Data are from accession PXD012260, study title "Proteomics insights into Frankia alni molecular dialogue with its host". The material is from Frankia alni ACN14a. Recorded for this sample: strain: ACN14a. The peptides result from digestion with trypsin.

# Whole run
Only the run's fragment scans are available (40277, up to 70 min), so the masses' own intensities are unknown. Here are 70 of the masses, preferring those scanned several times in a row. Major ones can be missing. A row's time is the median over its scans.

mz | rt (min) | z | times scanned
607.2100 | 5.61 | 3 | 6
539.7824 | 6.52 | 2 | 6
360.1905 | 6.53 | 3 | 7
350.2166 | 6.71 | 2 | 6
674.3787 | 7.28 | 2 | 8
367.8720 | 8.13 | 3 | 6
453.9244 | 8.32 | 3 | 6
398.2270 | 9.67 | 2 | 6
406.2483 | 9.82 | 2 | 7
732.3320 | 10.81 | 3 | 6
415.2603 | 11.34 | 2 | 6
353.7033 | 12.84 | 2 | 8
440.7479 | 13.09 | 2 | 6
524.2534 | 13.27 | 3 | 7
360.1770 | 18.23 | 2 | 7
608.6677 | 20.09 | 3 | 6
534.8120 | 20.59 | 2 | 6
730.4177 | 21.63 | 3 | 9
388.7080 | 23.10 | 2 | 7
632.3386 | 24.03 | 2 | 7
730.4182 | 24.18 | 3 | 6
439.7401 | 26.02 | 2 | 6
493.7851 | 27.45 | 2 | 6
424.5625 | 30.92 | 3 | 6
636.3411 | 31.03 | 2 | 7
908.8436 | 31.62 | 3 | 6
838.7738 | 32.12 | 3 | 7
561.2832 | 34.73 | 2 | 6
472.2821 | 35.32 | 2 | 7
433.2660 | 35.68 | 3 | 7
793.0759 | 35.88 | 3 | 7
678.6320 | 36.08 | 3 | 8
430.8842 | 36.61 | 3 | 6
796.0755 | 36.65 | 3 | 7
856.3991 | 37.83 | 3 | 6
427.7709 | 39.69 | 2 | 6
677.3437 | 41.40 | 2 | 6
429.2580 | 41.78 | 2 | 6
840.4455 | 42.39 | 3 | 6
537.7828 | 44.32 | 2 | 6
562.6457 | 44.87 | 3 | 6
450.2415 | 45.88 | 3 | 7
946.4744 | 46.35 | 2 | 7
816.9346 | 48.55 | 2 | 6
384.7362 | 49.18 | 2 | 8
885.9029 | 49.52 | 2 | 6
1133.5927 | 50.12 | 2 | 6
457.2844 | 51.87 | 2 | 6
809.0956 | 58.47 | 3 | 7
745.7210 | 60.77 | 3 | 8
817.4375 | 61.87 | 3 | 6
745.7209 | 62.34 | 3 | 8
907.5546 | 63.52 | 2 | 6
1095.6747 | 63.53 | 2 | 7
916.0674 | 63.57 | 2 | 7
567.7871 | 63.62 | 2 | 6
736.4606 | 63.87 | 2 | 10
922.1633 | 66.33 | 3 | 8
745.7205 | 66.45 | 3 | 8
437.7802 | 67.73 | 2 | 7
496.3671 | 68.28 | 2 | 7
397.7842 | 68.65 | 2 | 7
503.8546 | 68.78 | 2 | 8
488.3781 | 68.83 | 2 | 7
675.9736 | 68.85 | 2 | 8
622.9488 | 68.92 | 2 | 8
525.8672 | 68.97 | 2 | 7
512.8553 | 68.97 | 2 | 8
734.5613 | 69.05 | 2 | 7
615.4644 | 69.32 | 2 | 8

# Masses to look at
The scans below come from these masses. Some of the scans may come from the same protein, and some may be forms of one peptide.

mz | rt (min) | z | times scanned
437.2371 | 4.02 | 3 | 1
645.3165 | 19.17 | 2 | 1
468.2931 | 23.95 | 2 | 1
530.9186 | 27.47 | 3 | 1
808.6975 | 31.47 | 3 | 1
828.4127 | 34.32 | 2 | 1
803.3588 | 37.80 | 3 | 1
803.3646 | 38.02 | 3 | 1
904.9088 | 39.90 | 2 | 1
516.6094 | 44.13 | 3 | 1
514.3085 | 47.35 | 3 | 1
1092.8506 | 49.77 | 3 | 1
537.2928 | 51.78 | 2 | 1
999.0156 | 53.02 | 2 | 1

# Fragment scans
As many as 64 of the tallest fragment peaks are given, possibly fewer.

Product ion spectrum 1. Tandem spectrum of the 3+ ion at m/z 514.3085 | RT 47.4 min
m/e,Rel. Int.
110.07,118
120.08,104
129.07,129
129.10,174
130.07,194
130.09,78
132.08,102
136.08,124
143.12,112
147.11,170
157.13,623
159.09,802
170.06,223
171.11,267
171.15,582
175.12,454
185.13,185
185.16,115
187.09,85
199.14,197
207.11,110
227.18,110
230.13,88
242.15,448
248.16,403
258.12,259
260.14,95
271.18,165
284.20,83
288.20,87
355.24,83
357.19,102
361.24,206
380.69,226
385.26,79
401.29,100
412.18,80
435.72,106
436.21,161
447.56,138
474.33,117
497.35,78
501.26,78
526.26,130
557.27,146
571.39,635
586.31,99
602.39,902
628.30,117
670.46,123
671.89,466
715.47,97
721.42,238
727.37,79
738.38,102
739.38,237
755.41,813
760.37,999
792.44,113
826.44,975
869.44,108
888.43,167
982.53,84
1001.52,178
Proposed peptides:
  VVIRDGDAIGALLTK - 99%
Protein: Probable cell division protein WhiA (whiA, Q0RH03)
Fragment ions: y1-H2O (129.10) | y1-NH3 (130.09) | y1 (147.11) | a2 (171.15) | b2 (199.14) | int(AIG) (242.15) | y2 (248.16) | int(IGAL) (355.24) | y3 (361.24) | y4 (474.33) | y6 (602.39) | y13^2 (671.89) | y7 (715.47) | y14^2 (721.42) | b7-NH3 (738.38) | b7 (755.41) | b8 (826.44)
Likely co-fragmented peptide: ALWAVLQPHTYSR, 3+, precursor 514.61. Ions: y1 (175.12) | b2 (185.13) | y4 (526.26) | y6 (760.37) | y7 (888.43) | y8 (1001.52)

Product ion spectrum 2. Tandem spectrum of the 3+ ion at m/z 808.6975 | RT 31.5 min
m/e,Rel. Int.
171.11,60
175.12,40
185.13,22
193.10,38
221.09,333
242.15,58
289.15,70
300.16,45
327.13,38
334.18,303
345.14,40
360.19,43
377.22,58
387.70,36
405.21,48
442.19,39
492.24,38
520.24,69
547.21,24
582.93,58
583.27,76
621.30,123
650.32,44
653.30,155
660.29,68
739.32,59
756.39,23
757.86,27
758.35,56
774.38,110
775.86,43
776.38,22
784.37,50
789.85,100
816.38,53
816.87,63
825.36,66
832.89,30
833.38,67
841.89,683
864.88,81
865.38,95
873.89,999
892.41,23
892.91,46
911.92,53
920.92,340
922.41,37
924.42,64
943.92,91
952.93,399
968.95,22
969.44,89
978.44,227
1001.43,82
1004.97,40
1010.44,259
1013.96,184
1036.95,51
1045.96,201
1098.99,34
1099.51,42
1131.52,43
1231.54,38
Proposed peptides:
  YGLADGTPATGDM[Oxidation]TAPDRGVGRDD - 99%
Protein: Secreted protein (Partial) (FRAAL3695, Q0RJH4)
Fragment ions: int(GL) (171.11) | int(LA) (185.13) | a2 (193.10) | b2 (221.09) | int(GLA) (242.15) | int(LAD) (300.16) | b3 (334.18) | int(ADGT) (345.14) | a4 (377.22) | y7^2 (387.70) | b4 (405.21) | int(PATGD) (442.19) | a5 (492.24) | b5 (520.24) | y12-CH4SO^2 (621.30) | y12^2 (653.30) | b7-H2O (660.29) | y14^2 (739.32) | y7 (774.38) | y15^2 (789.85) | y16^2 (825.36) | y17-CH4SO^2 (841.89) | y17-H2O^2 (864.88) | y17-NH3^2 (865.38) | y17^2 (873.89) | y18-CH4SO^2 (892.41) | y18-CH4SO^2 13C (892.91) | y19-CH4SO^2 (920.92) | y18^2 (924.42) | y19-H2O^2 (943.92) | y19^2 (952.93) | y9-NH3 (969.44) | y21-CH4SO^2 (1013.96) | y21-H2O^2 (1036.95) | y21^2 (1045.96)

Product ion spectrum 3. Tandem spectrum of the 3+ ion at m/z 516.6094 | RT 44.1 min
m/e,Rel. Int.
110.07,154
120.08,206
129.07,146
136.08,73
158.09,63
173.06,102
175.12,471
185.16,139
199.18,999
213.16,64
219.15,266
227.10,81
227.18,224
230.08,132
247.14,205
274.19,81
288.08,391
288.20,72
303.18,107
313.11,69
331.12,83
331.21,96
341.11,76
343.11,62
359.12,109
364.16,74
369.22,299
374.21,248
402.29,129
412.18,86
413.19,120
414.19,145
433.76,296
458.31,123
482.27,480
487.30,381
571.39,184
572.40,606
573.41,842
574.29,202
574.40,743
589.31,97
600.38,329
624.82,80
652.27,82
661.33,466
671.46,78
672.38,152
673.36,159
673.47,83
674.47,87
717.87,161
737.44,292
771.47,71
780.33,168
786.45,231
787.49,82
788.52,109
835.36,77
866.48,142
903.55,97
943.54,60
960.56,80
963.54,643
Proposed peptides:
  ILGDDAPEHLLAAGR - 99%
Protein: Probable cell division protein WhiA (whiA, Q0RH03)
Fragment ions: Imm-H (110.07) | int(AG) (129.07) | y1-NH3 (158.09) | int(GD) (173.06) | y1 (175.12) | a2 (199.18) | int(PE) (227.10) | b2 (227.18) | int(GDD) (288.08) | y3 (303.18) | int(GDDA) (359.12) | int(PEH) (364.16) | y7^2 (369.22) | y4 (374.21) | y9^2 (482.27) | y5 (487.30) | y6 (600.38) | y13^2 (661.33) | y14^2 (717.87) | y7 (737.44) | y8 (866.48) | y9 (963.54)
Likely co-fragmented peptide: AAGHDAEQVVDALVR, 3+, precursor 517.60. Ions: y2 (274.19) | y4 (458.31) | b7 (652.27) | y7 (771.47) | b8 (780.33)

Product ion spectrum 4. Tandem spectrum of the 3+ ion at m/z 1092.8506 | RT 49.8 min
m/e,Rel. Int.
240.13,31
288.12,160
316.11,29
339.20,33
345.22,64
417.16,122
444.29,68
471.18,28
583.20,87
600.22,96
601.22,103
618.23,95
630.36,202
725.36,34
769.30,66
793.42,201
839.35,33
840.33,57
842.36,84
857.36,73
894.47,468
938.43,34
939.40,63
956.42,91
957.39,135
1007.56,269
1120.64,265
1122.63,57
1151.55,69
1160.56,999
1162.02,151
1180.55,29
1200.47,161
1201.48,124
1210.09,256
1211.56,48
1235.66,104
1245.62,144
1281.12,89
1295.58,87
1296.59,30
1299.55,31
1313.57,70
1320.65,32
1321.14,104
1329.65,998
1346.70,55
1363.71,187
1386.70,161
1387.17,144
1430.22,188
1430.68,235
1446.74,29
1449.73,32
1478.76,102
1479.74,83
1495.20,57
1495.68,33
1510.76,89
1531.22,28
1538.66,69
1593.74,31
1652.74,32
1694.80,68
Proposed peptides:
  TDAESNPAAVPQREDTDDQDLLTYGEVAVR isolated at M+1 - 98%
Protein: Acyl-CoA synthase (FRAAL3555, Q0RJW2)
Fragment ions: int(PAA) (240.13) | b3 (288.12) | int(DAE) (316.11) | int(PAAV) (339.20) | y3 (345.22) | b4 (417.16) | y4 (444.29) | b6-H2O (600.22) | b6-NH3 (601.22) | b6 (618.23) | y6 (630.36) | b8-NH3 (769.30) | y7 (793.42) | b9-H2O (839.35) | b9-NH3 (840.33) | b9 (857.36) | y8 (894.47) | b10-H2O (938.43) | b10-NH3 (939.40) | b10 (956.42) | y9 (1007.56) | y10 (1120.64) | y20-H2O^2 (1151.55) | y20^2 (1160.56) | y21^2 (1210.09) | y11 (1235.66) | y22^2 (1245.62) | y23^2 (1281.12) | y24-H2O^2 (1320.65) | y24-NH3^2 (1321.14) | y24^2 (1329.65) | y12-NH3 (1346.70) | y12 (1363.71) | y25^2 (1386.70) | y13 (1478.76) | y15 (1694.80)

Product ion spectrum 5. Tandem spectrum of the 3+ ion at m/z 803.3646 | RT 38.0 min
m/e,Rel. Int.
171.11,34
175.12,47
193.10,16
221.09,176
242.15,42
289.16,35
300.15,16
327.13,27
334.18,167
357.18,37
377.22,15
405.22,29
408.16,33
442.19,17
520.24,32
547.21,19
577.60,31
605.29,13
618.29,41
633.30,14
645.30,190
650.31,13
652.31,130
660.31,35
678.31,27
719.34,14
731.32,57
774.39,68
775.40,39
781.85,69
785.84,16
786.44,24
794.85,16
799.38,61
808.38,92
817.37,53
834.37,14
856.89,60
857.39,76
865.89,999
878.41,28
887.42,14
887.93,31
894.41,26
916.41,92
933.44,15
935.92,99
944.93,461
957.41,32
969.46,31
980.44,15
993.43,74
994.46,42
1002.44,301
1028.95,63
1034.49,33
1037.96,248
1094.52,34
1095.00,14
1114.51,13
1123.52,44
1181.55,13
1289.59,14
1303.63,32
Relative to scan 2, this peptide measures about 16.00 Da lighter. The peaks in common include that scan's b2, b3, b4, b5 and y7. Moved by the same mass, divided by the ion's charge: that scan's y12^2 to 645.30, y14^2 to 731.32, y15^2 to 781.85, y16^2 to 817.37, y17^2 to 865.89.
Proposed peptides:
  YGLADGTPATGDMTAPDRGVGRDD - 99%
Protein: Secreted protein (Partial) (FRAAL3695, Q0RJH4)
Fragment ions: int(GL) (171.11) | a2 (193.10) | b2 (221.09) | int(GLA) (242.15) | int(LAD) (300.15) | b3 (334.18) | int(GLAD) (357.18) | a4 (377.22) | b4 (405.22) | int(PATGD) (442.19) | b5 (520.24) | y6 (618.29) | y12^2 (645.30) | a7 (650.31) | b7 (678.31) | y14^2 (731.32) | y7 (774.39) | y15^2 (781.85) | y16^2 (817.37) | y17-H2O^2 (856.89) | y17-NH3^2 (857.39) | y17^2 (865.89) | y18^2 (916.41) | y19-H2O^2 (935.92) | y19^2 (944.93) | y20-H2O^2 (993.43) | y21-H2O^2 (1028.95) | y21^2 (1037.96) | y12 (1289.59)

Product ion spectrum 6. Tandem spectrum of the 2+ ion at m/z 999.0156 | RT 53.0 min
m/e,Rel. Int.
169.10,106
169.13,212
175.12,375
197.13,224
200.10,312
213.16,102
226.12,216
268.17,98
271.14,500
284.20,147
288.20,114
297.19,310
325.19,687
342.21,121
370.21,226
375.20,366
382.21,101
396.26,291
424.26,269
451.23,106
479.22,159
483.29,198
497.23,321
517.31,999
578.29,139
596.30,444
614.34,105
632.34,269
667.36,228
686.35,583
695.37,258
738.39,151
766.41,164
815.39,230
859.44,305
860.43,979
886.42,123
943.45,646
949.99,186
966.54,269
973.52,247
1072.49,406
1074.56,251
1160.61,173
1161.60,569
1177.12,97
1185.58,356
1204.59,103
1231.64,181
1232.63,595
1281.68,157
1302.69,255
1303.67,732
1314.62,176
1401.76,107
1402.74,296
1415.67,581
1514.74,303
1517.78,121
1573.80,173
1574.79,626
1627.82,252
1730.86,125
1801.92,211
Proposed peptides:
  AQAVLVTELEGAEPVDAER - 99%
Protein: Acyl-CoA synthase (FRAAL3555, Q0RJW2)
Fragment ions: y1 (175.12) | b2 (200.10) | b3 (271.14) | int(AVL) (284.20) | a4 (342.21) | b4 (370.21) | y3 (375.20) | b5 (483.29) | y6 (686.35) | y7 (815.39) | y8 (886.42) | y9 (943.45) | y10 (1072.49) | y11 (1185.58) | y12 (1314.62) | y13 (1415.67) | y14 (1514.74) | y15 (1627.82)
Likely co-fragmented peptide: VPAGVGDVAASTLPMNGLTAR, 2+, precursor 999.03. Ions: b2 (197.13) | b3 (268.17) | b4 (325.19) | b5 (424.26) | y5 (517.31) | b7 (596.30) | b8 (695.37) | b9 (766.41) | y8 (859.44) | y11 (1160.61) | y12 (1231.64) | y13 (1302.69) | y14 (1401.76) | y16 (1573.80)

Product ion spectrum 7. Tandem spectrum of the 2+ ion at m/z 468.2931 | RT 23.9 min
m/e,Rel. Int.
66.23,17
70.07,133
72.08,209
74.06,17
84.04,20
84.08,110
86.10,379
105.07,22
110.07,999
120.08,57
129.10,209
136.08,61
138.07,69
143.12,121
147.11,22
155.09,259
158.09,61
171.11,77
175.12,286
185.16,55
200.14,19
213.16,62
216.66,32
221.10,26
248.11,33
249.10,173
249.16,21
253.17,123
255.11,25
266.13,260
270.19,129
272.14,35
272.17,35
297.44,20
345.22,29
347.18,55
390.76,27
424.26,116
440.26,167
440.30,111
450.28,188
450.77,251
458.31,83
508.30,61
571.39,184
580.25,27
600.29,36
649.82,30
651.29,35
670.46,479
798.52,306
Proposed peptides:
  HQVILAVR - 99%
Protein: Uncharacterized protein (FRAAL2164, Q0RNS3)
Fragment ions: Imm-V (72.08) | Imm-Q-NH3 (84.04) | Imm-L/I (86.10) | Imm-H (110.07) | int(AV-CO) (143.12) | y1-NH3 (158.09) | int(AV) (171.11) | y1 (175.12) | int(VI-CO) (185.16) | int(VI) (213.16) | b2-H2O (248.11) | b2-NH3 (249.10) | b2 (266.13) | y3 (345.22) | b3-H2O (347.18) | y4 (458.31) | y5 (571.39) | y6 (670.46) | y7 (798.52)

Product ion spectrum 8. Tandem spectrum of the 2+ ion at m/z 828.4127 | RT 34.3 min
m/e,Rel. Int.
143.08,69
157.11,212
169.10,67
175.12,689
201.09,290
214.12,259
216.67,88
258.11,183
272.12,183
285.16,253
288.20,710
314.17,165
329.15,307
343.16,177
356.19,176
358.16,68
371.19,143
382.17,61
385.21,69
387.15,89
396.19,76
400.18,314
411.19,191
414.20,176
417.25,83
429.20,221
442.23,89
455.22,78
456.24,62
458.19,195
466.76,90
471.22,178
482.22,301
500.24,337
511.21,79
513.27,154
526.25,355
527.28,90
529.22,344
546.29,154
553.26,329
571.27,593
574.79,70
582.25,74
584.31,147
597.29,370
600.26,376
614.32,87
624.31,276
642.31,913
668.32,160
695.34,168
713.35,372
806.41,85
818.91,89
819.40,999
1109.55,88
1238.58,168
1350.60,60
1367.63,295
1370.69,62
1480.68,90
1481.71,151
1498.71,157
Proposed peptides: none found

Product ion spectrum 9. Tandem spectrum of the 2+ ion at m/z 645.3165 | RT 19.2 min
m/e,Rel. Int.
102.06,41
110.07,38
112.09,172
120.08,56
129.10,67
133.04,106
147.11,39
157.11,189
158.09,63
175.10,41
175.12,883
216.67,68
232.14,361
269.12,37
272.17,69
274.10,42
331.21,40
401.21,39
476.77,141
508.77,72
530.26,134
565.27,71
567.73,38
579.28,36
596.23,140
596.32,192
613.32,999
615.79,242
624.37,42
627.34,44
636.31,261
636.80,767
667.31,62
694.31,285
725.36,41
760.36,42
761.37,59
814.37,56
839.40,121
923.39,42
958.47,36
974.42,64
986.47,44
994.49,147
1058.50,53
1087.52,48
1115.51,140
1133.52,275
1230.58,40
Proposed peptides:
  RPINDENFER - 99%
Protein: Acyl-CoA synthase (FRAAL3555, Q0RJW2)
Fragment ions: Imm-E (102.06) | Imm-R-NH3 (112.09) | Imm-F (120.08) | y1-H2O (157.11) | y1-NH3 (158.09) | y1 (175.12) | y4 (565.27) | b5-NH3 (579.28) | b5 (596.32) | p-H2O^2 (636.31) | p-NH3^2 (636.80) | y5 (694.31) | b6 (725.36) | b7 (839.40) | y7 (923.39) | b8 (986.47) | a9 (1087.52) | b9 (1115.51) | y9 (1133.52)

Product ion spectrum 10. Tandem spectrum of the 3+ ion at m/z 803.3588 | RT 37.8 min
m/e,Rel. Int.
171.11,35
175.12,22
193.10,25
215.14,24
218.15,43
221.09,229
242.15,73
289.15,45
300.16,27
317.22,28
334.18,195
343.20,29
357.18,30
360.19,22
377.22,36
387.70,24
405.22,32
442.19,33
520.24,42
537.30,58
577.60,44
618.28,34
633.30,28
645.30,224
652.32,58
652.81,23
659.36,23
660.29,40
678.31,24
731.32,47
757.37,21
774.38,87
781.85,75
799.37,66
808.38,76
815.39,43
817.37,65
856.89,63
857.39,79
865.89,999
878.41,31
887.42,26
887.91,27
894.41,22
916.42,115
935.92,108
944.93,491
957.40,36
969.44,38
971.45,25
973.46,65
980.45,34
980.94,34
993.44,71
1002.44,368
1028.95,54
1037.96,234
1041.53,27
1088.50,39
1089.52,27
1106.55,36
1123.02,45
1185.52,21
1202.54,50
Same precursor as scan 5 and at about the same time. Shared peaks include scan 5's y12^2, y14^2, y15^2, y16^2, y17^2, y18^2, y19^2 and y21^2.
Proposed peptides:
  YGLADGTPATGDMTAPDRGVGRDD - 90%
Protein: Secreted protein (Partial) (FRAAL3695, Q0RJH4)
Fragment ions: int(GL) (171.11) | a2 (193.10) | b2 (221.09) | int(LAD) (300.16) | b3 (334.18) | int(GLAD) (357.18) | a4 (377.22) | y7^2 (387.70) | b4 (405.22) | int(PATGD) (442.19) | b5 (520.24) | y6 (618.28) | y12^2 (645.30) | b7 (678.31) | y14^2 (731.32) | y7 (774.38) | y15^2 (781.85) | y16^2 (817.37) | y17-H2O^2 (856.89) | y17-NH3^2 (857.39) | y17^2 (865.89) | y18^2 (916.42) | y19-H2O^2 (935.92) | y19^2 (944.93) | y9-NH3 (969.44) | y21-H2O^2 (1028.95) | y21^2 (1037.96) | y23^2 (1123.02)
Likely co-fragmented peptide: AGLTSQAYKDAVNNGTYDGYVAK, 3+, precursor 802.72. Ions: y2 (218.15) | b3 (242.15) | y3 (317.22) | b4 (343.20) | y5 (537.30) | y7 (815.39) | y9 (973.46) | b11 (1106.55)

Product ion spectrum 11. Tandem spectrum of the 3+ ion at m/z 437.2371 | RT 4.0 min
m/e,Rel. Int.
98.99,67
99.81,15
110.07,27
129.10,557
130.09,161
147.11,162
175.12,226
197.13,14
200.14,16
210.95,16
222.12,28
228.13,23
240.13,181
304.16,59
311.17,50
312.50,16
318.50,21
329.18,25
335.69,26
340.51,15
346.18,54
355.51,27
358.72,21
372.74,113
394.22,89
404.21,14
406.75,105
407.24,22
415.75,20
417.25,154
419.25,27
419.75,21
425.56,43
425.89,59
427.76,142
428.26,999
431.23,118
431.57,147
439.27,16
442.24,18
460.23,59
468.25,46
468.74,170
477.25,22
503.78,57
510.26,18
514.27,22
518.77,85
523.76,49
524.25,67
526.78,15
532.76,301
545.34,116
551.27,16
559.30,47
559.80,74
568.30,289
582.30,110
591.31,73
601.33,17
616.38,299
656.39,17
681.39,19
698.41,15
Proposed peptides:
  EIRDRHEQVK - 90%
Protein: Secreted protein (Partial) (FRAAL3695, Q0RJH4)
Fragment ions: Imm-H (110.07) | y1-H2O (129.10) | y1-NH3 (130.09) | y1 (147.11) | b5^2 (335.69) | y9^3 (394.22) | b6^2 (404.21) | p-H2O^3 (431.23) | p-NH3^3 (431.57) | b7-NH3^2 (460.23) | b7^2 (468.74) | b4 (514.27) | b8-H2O^2 (523.76) | b8-NH3^2 (524.25) | b8^2 (532.76) | int(RHEQ) (551.27) | b9^2 (582.30)
Likely co-fragmented peptide: EKAKLER, 2+, precursor 437.26. Ions: y1 (175.12) | y2 (304.16) | b3 (329.18) | y3 (417.25) | y4 (545.34) | y5 (616.38)

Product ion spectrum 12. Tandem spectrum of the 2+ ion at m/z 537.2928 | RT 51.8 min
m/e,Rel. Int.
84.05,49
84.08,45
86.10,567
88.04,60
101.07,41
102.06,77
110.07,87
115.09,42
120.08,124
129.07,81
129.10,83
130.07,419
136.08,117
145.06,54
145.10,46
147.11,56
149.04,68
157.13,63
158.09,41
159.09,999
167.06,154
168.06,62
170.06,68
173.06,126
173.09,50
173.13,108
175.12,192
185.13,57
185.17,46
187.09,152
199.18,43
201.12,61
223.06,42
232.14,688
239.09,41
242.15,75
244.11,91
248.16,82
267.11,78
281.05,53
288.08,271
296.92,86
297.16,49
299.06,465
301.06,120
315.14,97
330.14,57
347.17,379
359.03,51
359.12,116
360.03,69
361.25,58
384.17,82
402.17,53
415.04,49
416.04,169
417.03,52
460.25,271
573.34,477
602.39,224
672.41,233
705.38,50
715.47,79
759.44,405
Against scan 1, the neutral mass is about 467.33 Da lighter. Shared peaks include that scan's y1, y2, y3, y6 and y7. Shifted by that mass: that scan's b8 to 359.12 (b4 here).
Proposed peptides:
  DGDAIGALLTK - 90%
Protein: Probable cell division protein WhiA (whiA, Q0RH03)
Fragment ions: Imm-K-NH3 (84.08) | Imm-L/I (86.10) | a1 (88.04) | y1-H2O (129.10) | a2 (145.06) | y1 (147.11) | b2 (173.06) | y2 (248.16) | b3 (288.08) | b4 (359.12) | y3 (361.25) | y6 (602.39) | y7 (715.47)

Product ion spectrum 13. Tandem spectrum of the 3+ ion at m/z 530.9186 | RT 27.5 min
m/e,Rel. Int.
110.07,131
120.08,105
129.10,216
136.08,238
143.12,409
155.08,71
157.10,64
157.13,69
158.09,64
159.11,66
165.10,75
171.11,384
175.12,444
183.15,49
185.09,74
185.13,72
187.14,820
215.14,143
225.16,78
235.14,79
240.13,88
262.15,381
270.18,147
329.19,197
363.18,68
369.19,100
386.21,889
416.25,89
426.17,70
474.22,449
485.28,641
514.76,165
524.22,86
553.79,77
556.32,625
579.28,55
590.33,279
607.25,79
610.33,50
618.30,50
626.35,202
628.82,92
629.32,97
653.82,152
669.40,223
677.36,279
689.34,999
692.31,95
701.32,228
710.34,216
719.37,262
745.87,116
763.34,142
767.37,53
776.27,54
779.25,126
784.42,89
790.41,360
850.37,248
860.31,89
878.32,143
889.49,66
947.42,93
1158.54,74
Proposed peptides: no reliable match
Seems to contain ions of: IPSGVEDGMR, 2+, precursor 530.76. Ions: y1 (175.12) | y3 (363.18) | y5 (607.25) | y7 (763.34) | y8 (850.37) | y9 (947.42)

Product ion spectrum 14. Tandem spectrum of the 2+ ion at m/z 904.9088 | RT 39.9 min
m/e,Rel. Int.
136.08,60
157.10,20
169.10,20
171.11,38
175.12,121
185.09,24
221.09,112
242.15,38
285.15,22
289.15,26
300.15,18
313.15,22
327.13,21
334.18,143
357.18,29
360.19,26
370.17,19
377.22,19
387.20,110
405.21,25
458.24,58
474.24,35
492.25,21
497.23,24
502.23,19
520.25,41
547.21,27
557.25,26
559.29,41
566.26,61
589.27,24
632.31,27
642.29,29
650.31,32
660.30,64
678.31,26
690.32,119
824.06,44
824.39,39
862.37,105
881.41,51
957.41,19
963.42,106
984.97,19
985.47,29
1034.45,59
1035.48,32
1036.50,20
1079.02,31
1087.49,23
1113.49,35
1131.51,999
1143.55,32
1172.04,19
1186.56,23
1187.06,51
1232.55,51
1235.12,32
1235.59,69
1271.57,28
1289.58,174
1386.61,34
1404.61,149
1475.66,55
Relative to scan 10, this peptide measures about 599.25 Da lighter. The peaks in common include scan 10's b2, b3, b4, b5 and b7. Shifted by that mass, divided by the ion's charge: that scan's y17^2 to 566.26 (y11^2 here).
Proposed peptides:
  YGLADGTPATGDMTAPDR - 99%
Protein: Secreted protein (Partial) (FRAAL3695, Q0RJH4)
Fragment ions: Imm-Y (136.08) | int(PA) (169.10) | int(GL) (171.11) | y1 (175.12) | b2 (221.09) | int(GLA) (242.15) | int(LAD) (300.15) | b3 (334.18) | int(GLAD) (357.18) | y3-NH3 (370.17) | a4 (377.22) | y3 (387.20) | b4 (405.21) | y4 (458.24) | a5 (492.25) | b5-H2O (502.23) | b5 (520.25) | y11-H2O^2 (557.25) | y5 (559.29) | y11^2 (566.26) | a7 (650.31) | b7-H2O (660.30) | b7 (678.31) | y6 (690.32) | y8 (862.37) | y9 (963.42) | y10 (1034.45) | y11-H2O (1113.49) | y11 (1131.51) | y12 (1232.55) | y13-H2O (1271.57) | y13 (1289.58) | y14 (1404.61) | y15 (1475.66)

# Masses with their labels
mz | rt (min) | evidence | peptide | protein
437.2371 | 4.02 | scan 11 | EIRDRHEQVK | Secreted protein (Partial) (Q0RJH4)
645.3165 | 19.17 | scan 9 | RPINDENFER | Acyl-CoA synthase (Q0RJW2)
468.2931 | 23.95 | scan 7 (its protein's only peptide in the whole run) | HQVILAVR | Uncharacterized protein (Q0RNS3) (rests on one peptide)
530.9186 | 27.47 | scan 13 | unlabelled | -
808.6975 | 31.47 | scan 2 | YGLADGTPATGDM[Oxidation]TAPDRGVGRDD | Secreted protein (Partial) (Q0RJH4)
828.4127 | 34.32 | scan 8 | unlabelled | -
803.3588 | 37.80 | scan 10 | YGLADGTPATGDMTAPDRGVGRDD | Secreted protein (Partial) (Q0RJH4)
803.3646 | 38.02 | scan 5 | YGLADGTPATGDMTAPDRGVGRDD | Secreted protein (Partial) (Q0RJH4)
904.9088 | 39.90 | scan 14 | YGLADGTPATGDMTAPDR | Secreted protein (Partial) (Q0RJH4)
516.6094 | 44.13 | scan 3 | ILGDDAPEHLLAAGR | whiA
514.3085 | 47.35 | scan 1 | VVIRDGDAIGALLTK | whiA
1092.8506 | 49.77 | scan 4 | TDAESNPAAVPQREDTDDQDLLTYGEVAVR isolated at M+1 | Acyl-CoA synthase (Q0RJW2)
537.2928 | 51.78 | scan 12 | DGDAIGALLTK | whiA
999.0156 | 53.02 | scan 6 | AQAVLVTELEGAEPVDAER | Acyl-CoA synthase (Q0RJW2)

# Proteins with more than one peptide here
- Scans 1, 3 and 12: 3 peptides of Probable cell division protein WhiA (whiA, Q0RH03). These scans cover residues 182-196 and 250-264 of its 325 residues.
- Scans 2, 5, 10, 11 and 14: 3 peptides of Secreted protein (Partial) (FRAAL3695, Q0RJH4). These scans cover residues 119-128 and 191-214 of its 214 residues.
- Scans 4, 6 and 9: 3 peptides of Acyl-CoA synthase (FRAAL3555, Q0RJW2). These scans cover residues 2-31, 38-56 and 77-86 of its 98 residues.